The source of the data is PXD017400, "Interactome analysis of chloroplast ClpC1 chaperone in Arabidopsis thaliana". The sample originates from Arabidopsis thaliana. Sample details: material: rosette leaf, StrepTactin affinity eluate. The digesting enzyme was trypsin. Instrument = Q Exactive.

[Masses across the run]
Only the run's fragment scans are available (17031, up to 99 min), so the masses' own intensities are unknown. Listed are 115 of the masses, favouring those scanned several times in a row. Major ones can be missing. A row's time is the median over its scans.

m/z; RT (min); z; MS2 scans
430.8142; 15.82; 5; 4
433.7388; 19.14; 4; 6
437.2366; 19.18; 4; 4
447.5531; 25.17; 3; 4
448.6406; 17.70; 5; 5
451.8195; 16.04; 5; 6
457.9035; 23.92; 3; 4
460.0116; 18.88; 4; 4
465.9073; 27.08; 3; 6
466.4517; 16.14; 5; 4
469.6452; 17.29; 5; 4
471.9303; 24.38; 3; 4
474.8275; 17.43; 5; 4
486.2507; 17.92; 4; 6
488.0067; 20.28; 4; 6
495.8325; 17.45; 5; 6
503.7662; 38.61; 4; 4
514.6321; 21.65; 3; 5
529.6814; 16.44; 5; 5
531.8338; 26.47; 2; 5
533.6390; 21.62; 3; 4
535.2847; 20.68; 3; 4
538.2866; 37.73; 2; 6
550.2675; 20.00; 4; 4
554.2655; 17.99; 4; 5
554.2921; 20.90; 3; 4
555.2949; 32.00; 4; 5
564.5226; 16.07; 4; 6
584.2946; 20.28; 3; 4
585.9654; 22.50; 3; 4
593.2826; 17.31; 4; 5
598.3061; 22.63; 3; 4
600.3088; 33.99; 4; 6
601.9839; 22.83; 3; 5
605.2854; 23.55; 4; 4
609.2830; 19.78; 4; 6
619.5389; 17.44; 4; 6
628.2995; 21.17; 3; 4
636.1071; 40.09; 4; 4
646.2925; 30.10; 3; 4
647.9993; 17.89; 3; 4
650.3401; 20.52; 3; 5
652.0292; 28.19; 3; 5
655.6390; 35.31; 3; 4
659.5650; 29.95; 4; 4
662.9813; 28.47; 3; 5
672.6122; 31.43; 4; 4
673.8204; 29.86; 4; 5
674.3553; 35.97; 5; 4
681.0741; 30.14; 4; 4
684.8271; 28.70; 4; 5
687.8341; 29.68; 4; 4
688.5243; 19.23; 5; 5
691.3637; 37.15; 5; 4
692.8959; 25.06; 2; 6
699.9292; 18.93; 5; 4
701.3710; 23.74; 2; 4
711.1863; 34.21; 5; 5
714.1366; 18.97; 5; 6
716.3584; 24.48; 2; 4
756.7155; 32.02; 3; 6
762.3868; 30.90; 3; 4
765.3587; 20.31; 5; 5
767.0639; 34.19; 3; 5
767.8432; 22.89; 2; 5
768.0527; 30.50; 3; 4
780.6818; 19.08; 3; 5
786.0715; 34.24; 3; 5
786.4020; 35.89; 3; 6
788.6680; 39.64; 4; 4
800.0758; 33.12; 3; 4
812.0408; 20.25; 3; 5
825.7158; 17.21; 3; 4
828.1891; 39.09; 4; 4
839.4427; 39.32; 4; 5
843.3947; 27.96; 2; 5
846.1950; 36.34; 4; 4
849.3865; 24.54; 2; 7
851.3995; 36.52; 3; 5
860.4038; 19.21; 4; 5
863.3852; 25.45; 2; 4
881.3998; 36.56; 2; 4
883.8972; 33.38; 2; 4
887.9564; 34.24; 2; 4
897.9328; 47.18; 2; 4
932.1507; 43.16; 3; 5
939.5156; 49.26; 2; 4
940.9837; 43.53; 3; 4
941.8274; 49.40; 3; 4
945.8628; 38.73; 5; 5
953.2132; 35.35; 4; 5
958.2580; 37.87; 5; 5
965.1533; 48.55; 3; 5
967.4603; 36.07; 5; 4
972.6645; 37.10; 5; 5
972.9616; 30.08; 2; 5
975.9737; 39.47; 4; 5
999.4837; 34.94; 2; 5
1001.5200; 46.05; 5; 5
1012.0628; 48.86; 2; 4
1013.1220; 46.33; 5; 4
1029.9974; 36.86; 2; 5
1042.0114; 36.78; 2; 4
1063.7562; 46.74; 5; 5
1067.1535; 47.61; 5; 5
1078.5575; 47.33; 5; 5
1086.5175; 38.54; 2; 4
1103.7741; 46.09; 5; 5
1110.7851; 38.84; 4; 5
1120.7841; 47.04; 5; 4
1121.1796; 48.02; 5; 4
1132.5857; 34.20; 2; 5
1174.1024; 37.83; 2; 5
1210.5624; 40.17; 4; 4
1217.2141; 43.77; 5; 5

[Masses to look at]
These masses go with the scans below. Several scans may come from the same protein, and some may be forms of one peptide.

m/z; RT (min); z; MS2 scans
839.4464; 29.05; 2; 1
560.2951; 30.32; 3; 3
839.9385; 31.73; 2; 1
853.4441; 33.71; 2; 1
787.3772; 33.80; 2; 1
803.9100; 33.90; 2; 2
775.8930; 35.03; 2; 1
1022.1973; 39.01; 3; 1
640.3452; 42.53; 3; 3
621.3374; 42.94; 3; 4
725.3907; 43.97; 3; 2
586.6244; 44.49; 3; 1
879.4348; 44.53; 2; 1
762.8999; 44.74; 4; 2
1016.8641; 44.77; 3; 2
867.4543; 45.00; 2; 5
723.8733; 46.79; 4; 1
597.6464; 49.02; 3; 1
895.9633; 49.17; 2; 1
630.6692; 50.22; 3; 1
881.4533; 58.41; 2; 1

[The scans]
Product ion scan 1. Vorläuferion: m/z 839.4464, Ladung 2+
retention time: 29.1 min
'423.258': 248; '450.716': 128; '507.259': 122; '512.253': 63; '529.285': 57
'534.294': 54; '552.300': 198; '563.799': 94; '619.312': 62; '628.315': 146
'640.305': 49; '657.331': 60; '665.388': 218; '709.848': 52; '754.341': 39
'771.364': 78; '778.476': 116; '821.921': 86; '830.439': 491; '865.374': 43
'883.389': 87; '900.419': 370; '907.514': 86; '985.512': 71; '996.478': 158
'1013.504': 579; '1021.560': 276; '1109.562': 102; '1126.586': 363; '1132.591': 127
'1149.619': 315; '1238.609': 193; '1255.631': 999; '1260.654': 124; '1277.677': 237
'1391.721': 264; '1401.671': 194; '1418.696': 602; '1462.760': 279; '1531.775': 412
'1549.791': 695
Sequences that fit:
* KSANQQNEILEYLK, probability 0.99
Protein: At1g63610 (F24D7.19, Q9CAC8)
What each peak is: b(11)+ at 1255.631, y(13)+ at 1549.791, b(12)+ at 1418.696, b(9)+ at 1013.504, p-H2O++ at 830.439, b(13)+ at 1531.775, b(8)+ at 900.419, b(10)+ at 1126.586, y(9)+ at 1149.619, y(12)+ at 1462.760, y(8)+ at 1021.560, y(11)+ at 1391.721, y(3)+ at 423.258, y(10)+ at 1277.677, y(5)+ at 665.388, y(4)+ at 552.300, b(12)-NH3+ at 1401.671, b(11)-NH3+ at 1238.609, b(9)-NH3+ at 996.478, b(11)++ at 628.315, b(8)++ at 450.716, y(9)-NH3+ at 1132.591, y(10)-NH3+ at 1260.654, b(9)++ at 507.259, y(6)+ at 778.476, b(10)-NH3+ at 1109.562, b(10)++ at 563.799, b(8)-NH3+ at 883.389, y(7)+ at 907.514, a(9)+ at 985.512, b(5)-NH3+ at 512.253, b(11)-H2O++ at 619.312, b(6)+ at 657.331, y(4)-H2O+ at 534.294, b(12)++ at 709.848, b(6)-NH3+ at 640.305, b(7)-NH3+ at 754.341

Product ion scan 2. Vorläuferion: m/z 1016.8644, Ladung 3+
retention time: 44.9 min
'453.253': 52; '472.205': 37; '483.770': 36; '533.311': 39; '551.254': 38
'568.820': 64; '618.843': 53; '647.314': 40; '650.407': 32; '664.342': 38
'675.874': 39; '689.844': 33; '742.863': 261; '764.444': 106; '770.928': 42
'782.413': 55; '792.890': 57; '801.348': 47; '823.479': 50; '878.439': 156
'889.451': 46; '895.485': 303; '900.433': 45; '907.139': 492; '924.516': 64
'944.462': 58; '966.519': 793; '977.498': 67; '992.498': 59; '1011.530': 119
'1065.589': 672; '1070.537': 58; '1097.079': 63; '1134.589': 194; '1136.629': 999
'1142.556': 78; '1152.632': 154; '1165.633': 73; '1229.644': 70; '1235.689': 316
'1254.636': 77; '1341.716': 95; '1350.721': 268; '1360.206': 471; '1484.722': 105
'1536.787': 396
Sequences that fit:
* SLEPQNLKELTSTAGEDVAVAMNTFVKR, probability 0.90
Protein: At1g63610 (F24D7.19, Q9CAC8)
What each peak is: y(10)+ at 1136.629, y(8)+ at 966.519, y(9)+ at 1065.589, y(25)+++ at 907.139, y(25)++ at 1360.206, y(14)+ at 1536.787, y(11)+ at 1235.689, y(7)+ at 895.485, y(12)+ at 1350.721, b(10)+ at 1152.632, y(6)+ at 764.444, y(10)++ at 568.820, b(19)++ at 992.498, b(7)+ at 782.413, y(17)-H2O++ at 889.451, y(12)++ at 675.874, y(8)++ at 483.770, y(5)+ at 650.407

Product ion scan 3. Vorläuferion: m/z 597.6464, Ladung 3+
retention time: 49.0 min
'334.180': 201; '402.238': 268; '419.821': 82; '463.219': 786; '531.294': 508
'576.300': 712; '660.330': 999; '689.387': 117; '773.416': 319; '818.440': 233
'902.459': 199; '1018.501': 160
Sequences that fit:
* [Carbamidomethyl]-YIELLEAEIEELNR, probability 0.70
Protein: At1g63610 (F24D7.19, Q9CAC8), if the peptide is right
What each peak is: y(5)+ at 660.330, b(3)+ at 463.219, b(4)+ at 576.300, y(4)+ at 531.294, y(6)+ at 773.416, y(3)+ at 402.238, b(6)+ at 818.440, b(2)+ at 334.180, y(7)+ at 902.459, b(8)+ at 1018.501, b(5)+ at 689.387

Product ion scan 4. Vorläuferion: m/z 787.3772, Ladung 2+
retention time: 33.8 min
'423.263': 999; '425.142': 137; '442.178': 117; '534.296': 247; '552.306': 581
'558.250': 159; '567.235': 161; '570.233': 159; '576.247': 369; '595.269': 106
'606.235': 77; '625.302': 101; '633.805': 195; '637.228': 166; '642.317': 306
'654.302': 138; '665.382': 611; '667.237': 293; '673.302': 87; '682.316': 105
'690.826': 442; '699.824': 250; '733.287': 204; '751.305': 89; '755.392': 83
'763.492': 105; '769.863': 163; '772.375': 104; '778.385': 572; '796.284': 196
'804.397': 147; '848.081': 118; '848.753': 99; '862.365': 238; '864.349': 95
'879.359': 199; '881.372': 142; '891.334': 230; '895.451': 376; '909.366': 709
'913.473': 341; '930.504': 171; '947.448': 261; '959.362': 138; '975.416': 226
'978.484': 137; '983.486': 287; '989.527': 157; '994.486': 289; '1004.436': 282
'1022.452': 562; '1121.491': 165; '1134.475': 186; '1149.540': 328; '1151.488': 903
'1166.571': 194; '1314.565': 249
Sequences that fit: no peptide assigned

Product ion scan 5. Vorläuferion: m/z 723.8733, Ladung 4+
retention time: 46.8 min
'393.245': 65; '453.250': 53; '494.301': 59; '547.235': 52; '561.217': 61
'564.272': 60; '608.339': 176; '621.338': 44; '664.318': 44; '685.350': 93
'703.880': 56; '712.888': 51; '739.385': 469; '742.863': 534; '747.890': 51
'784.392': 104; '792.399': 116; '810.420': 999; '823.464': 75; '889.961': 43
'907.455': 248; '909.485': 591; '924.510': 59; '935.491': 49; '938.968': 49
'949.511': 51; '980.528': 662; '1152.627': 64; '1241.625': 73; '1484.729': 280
Compared with scan 2, the neutral mass is about 156.11 Da lighter. The peaks in common include scan 2's b(10)+. Moved by the same mass: that scan's y(5)+ to 494.301 (y(4)+ here), y(6)+ to 608.339 (y(5)+ here), y(7)+ to 739.385 (y(6)+ here), y(8)+ to 810.420 (y(7)+ here), y(9)+ to 909.485 (y(8)+ here).
Sequences that fit:
* SLEPQNLKELTSTAGEDVAVAMNTFVK, probability 0.90
Protein: At1g63610 (F24D7.19, Q9CAC8)
What each peak is: y(7)+ at 810.420, y(9)+ at 980.528, y(8)+ at 909.485, y(6)+ at 739.385, b(17)++ at 907.455, y(5)+ at 608.339, y(7)-H2O+ at 792.399, b(24)-H2O++ at 1241.625, y(3)+ at 393.245, b(10)+ at 1152.627, y(4)+ at 494.301, PQNL internal at 453.250, b(14)-H2O++ at 747.890

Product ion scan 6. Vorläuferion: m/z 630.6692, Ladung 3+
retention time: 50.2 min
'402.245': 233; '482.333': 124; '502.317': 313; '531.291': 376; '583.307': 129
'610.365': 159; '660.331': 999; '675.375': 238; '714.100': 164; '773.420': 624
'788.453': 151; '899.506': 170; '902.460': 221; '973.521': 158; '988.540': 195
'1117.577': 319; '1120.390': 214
Sequences that fit:
* [Formyl]-KYIELLEAEIEELNR, probability 0.55
Protein: At1g63610 (F24D7.19, Q9CAC8), if the peptide is right
What each peak is: y(5)+ at 660.331, y(6)+ at 773.420, y(4)+ at 531.291, b(9)+ at 1117.577, b(5)+ at 675.375, y(3)+ at 402.245, y(7)+ at 902.460, b(8)+ at 988.540, b(6)+ at 788.453

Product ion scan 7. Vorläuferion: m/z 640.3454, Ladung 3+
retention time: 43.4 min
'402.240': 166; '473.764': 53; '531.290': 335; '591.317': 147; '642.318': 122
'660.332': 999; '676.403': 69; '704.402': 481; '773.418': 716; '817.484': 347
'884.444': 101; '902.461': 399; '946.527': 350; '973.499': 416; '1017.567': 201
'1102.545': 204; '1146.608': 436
Sequences that fit:
* K[Carbamidomethyl]YIELLEAEIEELNR, probability 0.45
* KYIE[Carbamidomethyl]LLEAEIEELNR, probability 0.15
* [Carbamidomethyl]-KYIELLEAEIEELNR, probability 0.05
Protein: At1g63610 (F24D7.19, Q9CAC8), if the peptide is right
What each peak is, taking the likeliest candidate: y(5)+ at 660.332, y(6)+ at 773.418, b(5)+ at 704.402, b(9)+ at 1146.608, y(8)+ at 973.499, y(7)+ at 902.461, b(7)+ at 946.527, b(6)+ at 817.484, y(4)+ at 531.290, y(9)+ at 1102.545, b(8)+ at 1017.567, b(4)+ at 591.317, y(5)-H2O+ at 642.318, y(7)-H2O+ at 884.444, a(5)+ at 676.403, b(7)++ at 473.764

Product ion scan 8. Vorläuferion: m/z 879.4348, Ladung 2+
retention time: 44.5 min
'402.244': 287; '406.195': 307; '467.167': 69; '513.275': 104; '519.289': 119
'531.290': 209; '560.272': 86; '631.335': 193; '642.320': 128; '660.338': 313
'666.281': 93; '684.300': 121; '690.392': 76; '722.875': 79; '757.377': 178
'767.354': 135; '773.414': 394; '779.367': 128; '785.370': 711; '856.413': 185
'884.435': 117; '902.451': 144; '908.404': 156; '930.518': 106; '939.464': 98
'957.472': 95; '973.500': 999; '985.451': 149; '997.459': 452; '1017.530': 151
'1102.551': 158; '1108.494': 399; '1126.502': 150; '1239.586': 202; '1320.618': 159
Sequences that fit:
* YIELLEAEIEELNR, carrying an aluminium ion in place of three protons (+23.958 Da) at an undetermined site, probability 0.90
Protein: At1g63610 (F24D7.19, Q9CAC8)
What each peak is: y(8)+ at 973.500, b(6)+ at 785.370, y(9)-H2O+ at 1108.494, y(6)+ at 773.414, y(5)+ at 660.338, b(3)+ at 406.195, y(3)+ at 402.244, y(4)+ at 531.290, y(10)+ at 1239.586, b(7)+ at 856.413, a(6)+ at 757.377, y(9)+ at 1126.502, b(8)+ at 985.451, y(7)+ at 902.451, b(6)-H2O+ at 767.354, y(5)-H2O+ at 642.320, b(4)+ at 519.289, y(7)-H2O+ at 884.435, y(4)-H2O+ at 513.275

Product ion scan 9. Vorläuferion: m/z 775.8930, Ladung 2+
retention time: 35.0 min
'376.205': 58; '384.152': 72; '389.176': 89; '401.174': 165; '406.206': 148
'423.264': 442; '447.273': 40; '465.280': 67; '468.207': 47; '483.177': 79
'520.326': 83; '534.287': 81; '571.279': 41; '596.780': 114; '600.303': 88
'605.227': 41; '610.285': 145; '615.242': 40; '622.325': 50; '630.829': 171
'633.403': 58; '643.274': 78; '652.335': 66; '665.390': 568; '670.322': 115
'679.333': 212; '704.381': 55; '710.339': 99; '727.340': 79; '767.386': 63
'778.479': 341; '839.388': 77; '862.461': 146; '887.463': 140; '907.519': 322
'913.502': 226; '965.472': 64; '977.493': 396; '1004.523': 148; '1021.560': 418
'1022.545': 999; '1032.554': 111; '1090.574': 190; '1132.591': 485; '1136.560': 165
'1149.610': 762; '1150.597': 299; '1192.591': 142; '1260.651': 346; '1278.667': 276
Relative to scan 1, this peptide measures about 127.11 Da lighter. Shared peaks include that scan's y(3)+, y(5)+, y(6)+ and y(7)+.
Sequences that fit:
* SANQQN[Deamidated]EILEYLK, probability 0.50
* SANQQNEILEYLK at M+1, probability 0.15
* SAN[Deamidated]QQNEILEYLK, probability 0.15
* SANQQ[Deamidated]NEILEYLK, probability 0.10
Protein: At1g63610 (F24D7.19, Q9CAC8)
What each peak is, taking the likeliest candidate: y(8)+ at 1022.545, y(5)+ at 665.390, y(9)-H2O+ at 1132.591, y(3)+ at 423.264, y(10)-H2O+ at 1260.651, y(6)+ at 778.479, y(7)+ at 907.519, y(9)+ at 1150.597, y(10)+ at 1278.667, y(10)-H2O++ at 630.829, b(4)+ at 401.174, y(8)-H2O+ at 1004.523, y(4)-H2O+ at 534.287, b(4)-NH3+ at 384.152, p-NH3++ at 767.386

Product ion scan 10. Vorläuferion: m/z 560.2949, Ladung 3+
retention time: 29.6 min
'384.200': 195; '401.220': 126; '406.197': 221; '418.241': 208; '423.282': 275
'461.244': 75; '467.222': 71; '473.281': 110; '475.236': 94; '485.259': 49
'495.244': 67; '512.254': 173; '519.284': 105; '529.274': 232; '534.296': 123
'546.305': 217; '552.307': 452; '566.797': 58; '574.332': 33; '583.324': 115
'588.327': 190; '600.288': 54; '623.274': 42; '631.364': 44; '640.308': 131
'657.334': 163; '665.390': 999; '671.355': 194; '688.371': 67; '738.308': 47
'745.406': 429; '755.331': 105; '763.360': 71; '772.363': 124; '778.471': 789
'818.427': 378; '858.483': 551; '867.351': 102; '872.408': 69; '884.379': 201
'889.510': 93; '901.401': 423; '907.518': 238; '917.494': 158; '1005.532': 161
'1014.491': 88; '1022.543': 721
Compared with scan 1, this peptide measures about 0.98 Da heavier. Shared peaks include scan 1's b(6)+, y(4)+, y(5)+, y(6)+ and y(7)+. Shifted by that mass: scan 1's b(8)+ to 901.401, b(9)+ to 1014.491, y(8)+ to 1022.543.
Sequences that fit:
* KSANQQN[Deamidated]EILEYLK, probability 0.99
Protein: At1g63610 (F24D7.19, Q9CAC8)
What each peak is: y(5)+ at 665.390, y(6)+ at 778.471, y(8)+ at 1022.543, y(4)+ at 552.307, b(8)+ at 901.401, y(7)+ at 907.518, b(5)+ at 529.274, LEY internal at 406.197, b(8)-NH3+ at 884.379, b(5)-NH3+ at 512.254, b(6)+ at 657.334, b(6)-NH3+ at 640.308, b(4)+ at 401.220, b(7)+ at 772.363, y(4)-H2O+ at 534.296, ILEY internal at 519.284, b(7)-NH3+ at 755.331, y(7)-H2O+ at 889.510, b(9)+ at 1014.491, y(9)-H2O++ at 566.797

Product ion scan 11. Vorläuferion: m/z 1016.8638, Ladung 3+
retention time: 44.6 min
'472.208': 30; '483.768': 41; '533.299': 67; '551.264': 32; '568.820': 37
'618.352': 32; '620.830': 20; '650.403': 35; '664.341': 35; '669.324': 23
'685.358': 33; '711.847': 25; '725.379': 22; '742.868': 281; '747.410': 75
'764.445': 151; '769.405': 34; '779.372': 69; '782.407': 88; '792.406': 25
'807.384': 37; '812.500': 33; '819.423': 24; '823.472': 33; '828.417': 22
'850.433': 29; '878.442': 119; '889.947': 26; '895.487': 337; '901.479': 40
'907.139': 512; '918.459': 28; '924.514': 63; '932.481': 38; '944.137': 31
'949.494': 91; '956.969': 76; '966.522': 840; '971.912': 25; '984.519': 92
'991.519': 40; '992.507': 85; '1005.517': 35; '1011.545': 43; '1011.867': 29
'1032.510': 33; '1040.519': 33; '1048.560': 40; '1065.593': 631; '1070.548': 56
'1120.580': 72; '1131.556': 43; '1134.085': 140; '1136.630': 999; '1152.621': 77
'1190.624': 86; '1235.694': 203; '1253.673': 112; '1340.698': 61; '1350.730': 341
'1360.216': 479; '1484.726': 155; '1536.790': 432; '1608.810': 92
Same precursor as scan 2 and at about the same time. Recurring here: scan 2's y(9)+, y(10)+, y(10)++, y(11)+, y(12)+, y(14)+, y(25)++ and y(25)+++.
Sequences that fit:
* SLEPQNLKELTSTAGEDVAVAMNTFVKR, probability 0.99
Protein: At1g63610 (F24D7.19, Q9CAC8)
What each peak is: y(10)+ at 1136.630, y(8)+ at 966.522, y(9)+ at 1065.593, y(25)+++ at 907.139, y(25)++ at 1360.216, y(14)+ at 1536.790, y(12)+ at 1350.730, y(7)+ at 895.487, y(11)+ at 1235.694, y(6)+ at 764.445, y(21)++ at 1134.085, y(7)-NH3+ at 878.442, b(11)+ at 1253.673, y(8)-NH3+ at 949.494, b(7)+ at 782.407, y(22)++ at 1190.624, b(19)++ at 992.507, b(10)+ at 1152.621, b(18)++ at 956.969, y(6)-NH3+ at 747.410, y(9)++ at 533.299, b(12)+ at 1340.698, y(8)++ at 483.768, y(9)-NH3+ at 1048.560, y(10)++ at 568.820, y(19)++ at 1005.517, y(5)+ at 650.403, y(11)++ at 618.352, y(17)-NH3++ at 889.947, b(6)+ at 669.324

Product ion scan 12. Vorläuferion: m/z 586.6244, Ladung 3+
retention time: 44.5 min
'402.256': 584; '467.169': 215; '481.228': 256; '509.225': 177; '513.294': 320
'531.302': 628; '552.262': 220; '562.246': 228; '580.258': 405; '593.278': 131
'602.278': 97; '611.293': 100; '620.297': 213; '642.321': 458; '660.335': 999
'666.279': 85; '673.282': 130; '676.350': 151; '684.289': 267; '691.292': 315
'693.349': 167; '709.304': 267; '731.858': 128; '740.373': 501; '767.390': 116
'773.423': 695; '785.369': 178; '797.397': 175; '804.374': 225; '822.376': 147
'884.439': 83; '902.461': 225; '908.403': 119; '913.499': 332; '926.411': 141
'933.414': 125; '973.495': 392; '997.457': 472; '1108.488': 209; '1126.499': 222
Sequences that fit:
* YIELLEAEIEELNR, carrying an aluminium ion in place of three protons (+23.958 Da) at an undetermined site, probability 0.40
Protein: At1g63610 (F24D7.19, Q9CAC8), if the peptide is right
What each peak is: y(5)+ at 660.335, y(6)+ at 773.423, y(5)-H2O+ at 642.321, y(8)+ at 973.495, y(7)+ at 902.461, y(9)+ at 1126.499, y(10)++ at 620.297, y(9)-H2O+ at 1108.488, b(6)+ at 785.369, y(10)-H2O++ at 611.293, y(7)-H2O+ at 884.439

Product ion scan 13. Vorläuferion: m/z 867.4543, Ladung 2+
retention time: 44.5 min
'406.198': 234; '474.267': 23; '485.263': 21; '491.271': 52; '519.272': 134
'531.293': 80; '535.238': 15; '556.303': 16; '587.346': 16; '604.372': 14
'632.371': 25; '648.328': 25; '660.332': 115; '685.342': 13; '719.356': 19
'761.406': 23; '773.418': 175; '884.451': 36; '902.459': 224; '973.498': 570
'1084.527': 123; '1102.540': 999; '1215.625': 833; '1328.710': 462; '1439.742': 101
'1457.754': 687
Relative to scan 8, this peptide measures about 23.96 Da lighter. The peaks in common include scan 8's b(3)+, y(4)+, y(5)+, y(6)+, y(7)+ and y(8)+. Moved by the same mass: scan 8's b(6)+ to 761.406, y(9)+ to 1102.540, y(10)+ to 1215.625.
Sequences that fit:
* YIELLEAEIEELNR, probability 0.99
Protein: At1g63610 (F24D7.19, Q9CAC8)
What each peak is: y(9)+ at 1102.540, y(10)+ at 1215.625, y(12)+ at 1457.754, y(8)+ at 973.498, y(11)+ at 1328.710, b(3)+ at 406.198, y(7)+ at 902.459, y(6)+ at 773.418, y(9)-H2O+ at 1084.527, y(5)+ at 660.332, y(12)-H2O+ at 1439.742, y(4)+ at 531.293, y(7)-H2O+ at 884.451, b(5)+ at 632.371, b(6)+ at 761.406, ELLE internal at 485.263, a(5)+ at 604.372

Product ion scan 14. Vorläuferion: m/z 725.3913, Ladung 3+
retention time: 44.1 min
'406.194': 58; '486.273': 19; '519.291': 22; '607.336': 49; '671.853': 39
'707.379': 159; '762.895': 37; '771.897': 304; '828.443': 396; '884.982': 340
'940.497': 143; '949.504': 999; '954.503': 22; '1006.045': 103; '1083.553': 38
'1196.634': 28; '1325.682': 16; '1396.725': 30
Sequences that fit:
* YIELLEAEIEELNRQVGR, probability 0.99
Protein: At1g63610 (F24D7.19, Q9CAC8)
What each peak is: y(16)++ at 949.504, y(14)++ at 828.443, y(15)++ at 884.982, y(13)++ at 771.897, y(12)++ at 707.379, y(16)-H2O++ at 940.497, y(17)++ at 1006.045, b(3)+ at 406.194, y(10)++ at 607.336, y(11)++ at 671.853, y(9)-NH3+ at 1083.553, y(13)-H2O++ at 762.895, y(12)-NH3+ at 1396.725, y(10)-NH3+ at 1196.634, y(8)-NH3+ at 954.503, y(8)++ at 486.273, y(11)-NH3+ at 1325.682

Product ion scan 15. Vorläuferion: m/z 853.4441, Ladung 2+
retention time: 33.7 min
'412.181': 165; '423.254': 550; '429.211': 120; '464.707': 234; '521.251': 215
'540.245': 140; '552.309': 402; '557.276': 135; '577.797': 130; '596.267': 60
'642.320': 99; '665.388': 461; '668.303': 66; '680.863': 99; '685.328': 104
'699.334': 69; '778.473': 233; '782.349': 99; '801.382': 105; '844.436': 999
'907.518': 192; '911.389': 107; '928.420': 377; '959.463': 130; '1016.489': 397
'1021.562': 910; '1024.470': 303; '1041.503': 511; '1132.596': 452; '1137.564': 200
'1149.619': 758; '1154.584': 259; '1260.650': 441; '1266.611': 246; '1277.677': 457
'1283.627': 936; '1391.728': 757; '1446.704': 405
Compared with scan 1, the neutral mass is about 28.00 Da heavier. The peaks in common include scan 1's y(4)+, y(5)+, y(6)+, y(7)+, y(8)+, y(9)+, y(10)+ and y(11)+. Moved by the same mass, divided by the ion's charge: scan 1's b(6)+ to 685.328, b(8)+ to 928.420, b(8)++ to 464.707, b(9)+ to 1041.503, b(9)++ to 521.251.
Sequences that fit:
* [Formyl]-KSANQQNEILEYLK, probability 0.65
* KS[Formyl]ANQQNEILEYLK, probability 0.15
* K[Formyl]SANQQNEILEYLK, probability 0.05
Protein: At1g63610 (F24D7.19, Q9CAC8)
What each peak is, taking the likeliest candidate: p-H2O++ at 844.436, b(11)+ at 1283.627, y(8)+ at 1021.562, y(9)+ at 1149.619, y(11)+ at 1391.728, b(9)+ at 1041.503, y(5)+ at 665.388, y(10)+ at 1277.677, y(9)-NH3+ at 1132.596, y(10)-NH3+ at 1260.650, b(12)+ at 1446.704, y(4)+ at 552.309, b(8)+ at 928.420, b(9)-NH3+ at 1024.470, b(10)+ at 1154.584, b(11)-NH3+ at 1266.611, b(8)++ at 464.707, y(6)+ at 778.473, b(9)++ at 521.251, b(10)-NH3+ at 1137.564, y(7)+ at 907.518, b(4)-NH3+ at 412.181, b(5)-NH3+ at 540.245, b(5)+ at 557.276, b(10)++ at 577.797, b(4)+ at 429.211, b(8)-NH3+ at 911.389, b(6)+ at 685.328, b(11)++ at 642.320, b(7)-NH3+ at 782.349, b(6)-NH3+ at 668.303

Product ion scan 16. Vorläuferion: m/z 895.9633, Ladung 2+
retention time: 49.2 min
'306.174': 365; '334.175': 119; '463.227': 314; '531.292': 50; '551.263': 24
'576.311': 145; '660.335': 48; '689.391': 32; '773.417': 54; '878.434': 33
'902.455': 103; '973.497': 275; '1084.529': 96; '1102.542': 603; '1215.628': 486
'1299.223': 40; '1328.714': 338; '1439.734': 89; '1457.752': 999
Relative to scan 13, this peptide measures about 57.02 Da heavier. Shared peaks include scan 13's y(5)+, y(6)+, y(7)+, y(8)+, y(9)+, y(10)+, y(11)+ and y(12)+. Shifted by that mass: scan 13's b(3)+ to 463.227, b(5)+ to 689.391.
Sequences that fit:
* [Carbamidomethyl]-YIELLEAEIEELNR, probability 0.70
Protein: At1g63610 (F24D7.19, Q9CAC8), if the peptide is right
What each peak is: y(12)+ at 1457.752, y(9)+ at 1102.542, y(10)+ at 1215.628, y(11)+ at 1328.714, b(3)+ at 463.227, y(8)+ at 973.497, b(4)+ at 576.311, b(2)+ at 334.175, y(7)+ at 902.455, y(9)-H2O+ at 1084.529, y(12)-H2O+ at 1439.734, y(6)+ at 773.417, y(4)+ at 531.292, y(5)+ at 660.335, b(5)+ at 689.391

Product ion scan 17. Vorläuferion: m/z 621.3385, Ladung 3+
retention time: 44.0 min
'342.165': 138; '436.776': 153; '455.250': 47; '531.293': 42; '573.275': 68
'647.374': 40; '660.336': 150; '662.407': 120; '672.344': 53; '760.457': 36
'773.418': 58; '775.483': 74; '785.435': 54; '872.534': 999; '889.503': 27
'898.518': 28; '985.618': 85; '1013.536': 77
Compared with scan 13, the neutral mass is about 128.10 Da heavier. Recurring here: that scan's y(4)+, y(5)+ and y(6)+. Moved by the same mass: scan 13's b(5)+ to 760.457 (b(6)+ here), b(6)+ to 889.503 (b(7)+ here).
Sequences that fit:
* KYIELLEAEIEELNR, probability 0.90
Protein: At1g63610 (F24D7.19, Q9CAC8)
What each peak is: y(5)+ at 660.336, y(6)+ at 773.418, y(4)+ at 531.293, b(5)+ at 647.374, b(6)+ at 760.457, b(7)+ at 889.503

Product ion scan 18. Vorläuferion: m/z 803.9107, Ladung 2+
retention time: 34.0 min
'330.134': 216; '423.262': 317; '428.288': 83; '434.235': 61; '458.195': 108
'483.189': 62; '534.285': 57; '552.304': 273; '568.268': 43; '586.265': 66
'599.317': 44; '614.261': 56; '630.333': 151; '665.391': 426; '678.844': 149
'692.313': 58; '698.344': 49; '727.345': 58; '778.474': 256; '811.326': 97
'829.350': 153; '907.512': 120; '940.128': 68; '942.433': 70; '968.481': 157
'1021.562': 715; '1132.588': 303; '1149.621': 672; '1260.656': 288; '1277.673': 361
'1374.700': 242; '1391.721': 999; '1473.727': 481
Against scan 1, this peptide measures about 71.07 Da lighter. Recurring here: that scan's y(4)+, y(5)+, y(6)+, y(7)+, y(8)+, y(9)+, y(10)+ and y(11)+. Moved by the same mass: that scan's b(6)+ to 586.265 (b(5)+ here), b(8)+ to 829.350 (b(7)+ here), b(9)+ to 942.433 (b(8)+ here).
Sequences that fit:
* [Carbamidomethyl]-SANQQNEILEYLK, probability 0.65
Protein: At1g63610 (F24D7.19, Q9CAC8), if the peptide is right
What each peak is: y(11)+ at 1391.721, y(8)+ at 1021.562, y(9)+ at 1149.621, y(5)+ at 665.391, y(10)+ at 1277.673, y(3)+ at 423.262, y(9)-NH3+ at 1132.588, y(10)-NH3+ at 1260.656, y(4)+ at 552.304, y(6)+ at 778.474, y(11)-NH3+ at 1374.700, b(7)+ at 829.350, y(10)-H2O++ at 630.333, y(7)+ at 907.512, b(4)+ at 458.195, b(7)-H2O+ at 811.326, b(8)+ at 942.433, b(5)+ at 586.265

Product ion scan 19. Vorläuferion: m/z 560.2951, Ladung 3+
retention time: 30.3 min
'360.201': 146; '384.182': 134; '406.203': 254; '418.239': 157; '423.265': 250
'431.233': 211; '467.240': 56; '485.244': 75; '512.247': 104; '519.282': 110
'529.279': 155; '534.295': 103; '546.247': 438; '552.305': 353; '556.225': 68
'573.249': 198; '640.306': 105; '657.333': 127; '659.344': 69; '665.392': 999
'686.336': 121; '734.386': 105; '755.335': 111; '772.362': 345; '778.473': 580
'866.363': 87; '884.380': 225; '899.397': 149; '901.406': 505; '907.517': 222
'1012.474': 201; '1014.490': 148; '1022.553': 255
Same precursor as scan 10. The peaks in common include that scan's b(7)+, b(8)+, b(9)+, y(4)+, y(5)+, y(6)+, y(7)+ and y(8)+.
Sequences that fit:
* KSANQQN[Deamidated]EILEYLK, probability 0.99
Protein: At1g63610 (F24D7.19, Q9CAC8)
What each peak is: y(5)+ at 665.392, y(6)+ at 778.473, b(8)+ at 901.406, y(4)+ at 552.305, b(7)+ at 772.362, y(8)+ at 1022.553, y(3)+ at 423.265, b(8)-NH3+ at 884.380, y(7)+ at 907.517, b(5)+ at 529.279, b(9)+ at 1014.490, b(6)+ at 657.333, b(7)-NH3+ at 755.335, ILEY internal at 519.282, b(6)-NH3+ at 640.306, b(5)-NH3+ at 512.247, y(4)-H2O+ at 534.295

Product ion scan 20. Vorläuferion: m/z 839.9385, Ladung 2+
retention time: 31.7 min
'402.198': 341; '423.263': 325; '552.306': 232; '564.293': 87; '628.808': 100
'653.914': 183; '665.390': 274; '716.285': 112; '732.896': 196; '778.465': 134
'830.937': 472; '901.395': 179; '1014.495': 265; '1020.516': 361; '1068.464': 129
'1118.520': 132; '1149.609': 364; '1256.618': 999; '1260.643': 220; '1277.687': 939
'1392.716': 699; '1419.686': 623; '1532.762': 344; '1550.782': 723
The same neutral mass as scan 10, at another charge, but 2 min later. A modification may sit on another residue here, which would move the fragments between the two sites. The peaks in common include scan 10's b(8)+, b(9)+, y(4)+, y(5)+ and y(6)+.
Sequences that fit:
* KSAN[Deamidated]QQNEILEYLK, probability 0.98
Protein: At1g63610 (F24D7.19, Q9CAC8)
What each peak is: b(11)+ at 1256.618, y(10)+ at 1277.687, y(13)+ at 1550.782, y(11)+ at 1392.716, b(12)+ at 1419.686, p-H2O++ at 830.937, y(9)+ at 1149.609, b(13)+ at 1532.762, b(4)+ at 402.198, y(3)+ at 423.263, y(5)+ at 665.390, b(9)+ at 1014.495, y(4)+ at 552.306, y(10)-NH3+ at 1260.643, b(8)+ at 901.395, y(6)+ at 778.465, b(11)++ at 628.808, b(10)++ at 564.293

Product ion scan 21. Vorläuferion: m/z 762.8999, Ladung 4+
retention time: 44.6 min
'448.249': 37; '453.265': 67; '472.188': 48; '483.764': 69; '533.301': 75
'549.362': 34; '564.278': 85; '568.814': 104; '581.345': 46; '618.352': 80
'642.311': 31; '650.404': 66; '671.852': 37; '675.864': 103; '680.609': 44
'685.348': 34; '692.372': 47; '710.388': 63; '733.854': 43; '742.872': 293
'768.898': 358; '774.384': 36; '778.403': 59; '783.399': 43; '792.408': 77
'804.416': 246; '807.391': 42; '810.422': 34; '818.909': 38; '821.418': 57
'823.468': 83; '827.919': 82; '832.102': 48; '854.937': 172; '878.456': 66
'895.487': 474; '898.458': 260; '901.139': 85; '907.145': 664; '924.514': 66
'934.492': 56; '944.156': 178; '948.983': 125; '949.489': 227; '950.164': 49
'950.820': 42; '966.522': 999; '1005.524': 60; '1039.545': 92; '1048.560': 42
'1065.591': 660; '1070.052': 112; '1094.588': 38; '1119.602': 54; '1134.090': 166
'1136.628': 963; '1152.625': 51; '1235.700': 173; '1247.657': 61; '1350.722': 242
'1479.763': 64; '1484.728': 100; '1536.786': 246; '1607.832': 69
The same neutral mass as scan 2, at another charge and at about the same time. The peaks in common include that scan's y(9)+, y(10)+, y(10)++, y(11)+, y(12)+, y(12)++, y(14)+ and y(25)+++.
Sequences that fit:
* SLEPQNLKELTSTAGEDVAVAMNTFVKR, probability 0.99
Protein: At1g63610 (F24D7.19, Q9CAC8)
What each peak is: y(8)+ at 966.522, y(10)+ at 1136.628, y(25)+++ at 907.145, y(9)+ at 1065.591, y(7)+ at 895.487, y(14)++ at 768.898, y(17)++ at 898.458, y(14)+ at 1536.786, y(15)++ at 804.416, y(12)+ at 1350.722, y(8)-NH3+ at 949.489, y(11)+ at 1235.700, y(16)++ at 854.937, y(21)++ at 1134.090, y(18)++ at 948.983, y(20)++ at 1070.052, y(10)++ at 568.814, y(12)++ at 675.864, b(9)+ at 1039.545, y(11)++ at 618.352, y(9)++ at 533.301, y(8)++ at 483.764, y(15)+ at 1607.832, y(5)+ at 650.404, y(7)-NH3+ at 878.456, y(13)+ at 1479.763, PQNLKE internal at 710.388, y(23)++ at 1247.657, y(19)++ at 1005.524, y(10)-NH3+ at 1119.602, b(10)+ at 1152.625, y(26)+++ at 950.164, y(23)+++ at 832.102, PQNLK internal at 581.345, y(25)++++ at 680.609, y(9)-NH3+ at 1048.560, y(7)++ at 448.249

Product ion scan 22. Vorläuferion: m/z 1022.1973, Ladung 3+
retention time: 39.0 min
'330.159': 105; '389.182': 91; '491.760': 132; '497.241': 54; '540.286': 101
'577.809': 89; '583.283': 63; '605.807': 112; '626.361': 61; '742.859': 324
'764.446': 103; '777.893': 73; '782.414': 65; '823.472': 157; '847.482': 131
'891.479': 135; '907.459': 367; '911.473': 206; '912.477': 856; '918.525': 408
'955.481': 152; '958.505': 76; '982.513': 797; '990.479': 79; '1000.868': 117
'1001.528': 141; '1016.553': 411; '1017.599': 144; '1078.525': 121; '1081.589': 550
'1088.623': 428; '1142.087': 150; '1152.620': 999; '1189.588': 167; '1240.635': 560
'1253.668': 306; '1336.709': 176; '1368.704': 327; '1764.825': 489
Compared with scan 2, this peptide measures about 16.00 Da heavier. The peaks in common include scan 2's b(7)+, b(10)+ and y(6)+. Shifted by that mass, divided by the ion's charge: scan 2's y(7)+ to 911.473, y(8)+ to 982.513, y(8)++ to 491.760, y(9)+ to 1081.589, y(25)+++ to 912.477.
Sequences that fit:
* SLEPQNLKELTSTAGEDVAVAM[Oxidation]NTFVKR, probability 0.90
Protein: At1g63610 (F24D7.19, Q9CAC8)
What each peak is: b(10)+ at 1152.620, y(25)+++ at 912.477, y(8)+ at 982.513, y(9)+ at 1081.589, y(10)-CH4SO+ at 1088.623, b(17)++ at 907.459, b(11)+ at 1253.668, y(7)+ at 911.473, y(26)+++ at 955.481, y(21)++ at 1142.087, y(8)++ at 491.760, y(7)-CH4SO+ at 847.482, y(6)+ at 764.446, b(7)+ at 782.414

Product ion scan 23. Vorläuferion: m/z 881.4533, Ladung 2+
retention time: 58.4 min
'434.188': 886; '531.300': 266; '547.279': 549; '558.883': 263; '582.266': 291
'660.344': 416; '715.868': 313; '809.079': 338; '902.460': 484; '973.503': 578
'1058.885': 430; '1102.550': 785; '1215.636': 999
Sequences that fit:
* [Formyl]-YIELLEAEIEELNR, probability 0.40
Protein: At1g63610 (F24D7.19, Q9CAC8), if the peptide is right
What each peak is: y(10)+ at 1215.636, b(3)+ at 434.188, b(9)+ at 1102.550, y(8)+ at 973.503, b(4)+ at 547.279, y(7)+ at 902.460, y(5)+ at 660.344, y(4)+ at 531.300

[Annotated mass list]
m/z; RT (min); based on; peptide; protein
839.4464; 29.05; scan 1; KSANQQNEILEYLK; F24D7.19
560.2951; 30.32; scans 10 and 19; KSANQQN[Deamidated]EILEYLK; F24D7.19
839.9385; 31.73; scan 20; KSAN[Deamidated]QQNEILEYLK; F24D7.19
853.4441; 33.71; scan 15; [Formyl]-KSANQQNEILEYLK (site uncertain); F24D7.19
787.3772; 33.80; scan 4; unassigned; -
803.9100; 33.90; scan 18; [Carbamidomethyl]-SANQQNEILEYLK (uncertain); F24D7.19, if the peptide is right
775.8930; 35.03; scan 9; SANQQN[Deamidated]EILEYLK (modification uncertain); F24D7.19
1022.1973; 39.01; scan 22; SLEPQNLKELTSTAGEDVAVAM[Oxidation]NTFVKR; F24D7.19
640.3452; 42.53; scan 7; K[Carbamidomethyl]YIELLEAEIEELNR (only a guess); F24D7.19, if the peptide is right
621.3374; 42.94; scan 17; KYIELLEAEIEELNR; F24D7.19
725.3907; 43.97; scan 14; YIELLEAEIEELNRQVGR; F24D7.19
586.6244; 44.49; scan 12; YIELLEAEIEELNR plus an aluminium ion in place of three protons (+23.958 Da), site not determined (only a guess); F24D7.19, if the peptide is right
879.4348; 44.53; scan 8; YIELLEAEIEELNR, carrying an aluminium ion in place of three protons (+23.958 Da) at an undetermined site; F24D7.19
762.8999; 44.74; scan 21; SLEPQNLKELTSTAGEDVAVAMNTFVKR; F24D7.19
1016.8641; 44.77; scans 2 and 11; SLEPQNLKELTSTAGEDVAVAMNTFVKR; F24D7.19
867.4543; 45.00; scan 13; YIELLEAEIEELNR; F24D7.19
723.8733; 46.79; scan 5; SLEPQNLKELTSTAGEDVAVAMNTFVK; F24D7.19
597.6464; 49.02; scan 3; [Carbamidomethyl]-YIELLEAEIEELNR (uncertain); F24D7.19, if the peptide is right
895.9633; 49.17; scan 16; [Carbamidomethyl]-YIELLEAEIEELNR (uncertain); F24D7.19, if the peptide is right
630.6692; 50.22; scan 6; [Formyl]-KYIELLEAEIEELNR (uncertain); F24D7.19, if the peptide is right
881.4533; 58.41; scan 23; [Formyl]-YIELLEAEIEELNR (only a guess); F24D7.19, if the peptide is right

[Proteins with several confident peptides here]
- Scans 1, 2, 5, 8, 9, 10, 11, 13, 14, 15, 17, 19, 20, 21 and 22: 7 peptides of At1g63610 (F24D7.19, Q9CAC8). These scans cover residues 216-276 of its 340 residues. Scans 3, 6, 7, 12, 16, 18 and 23 may belong here too.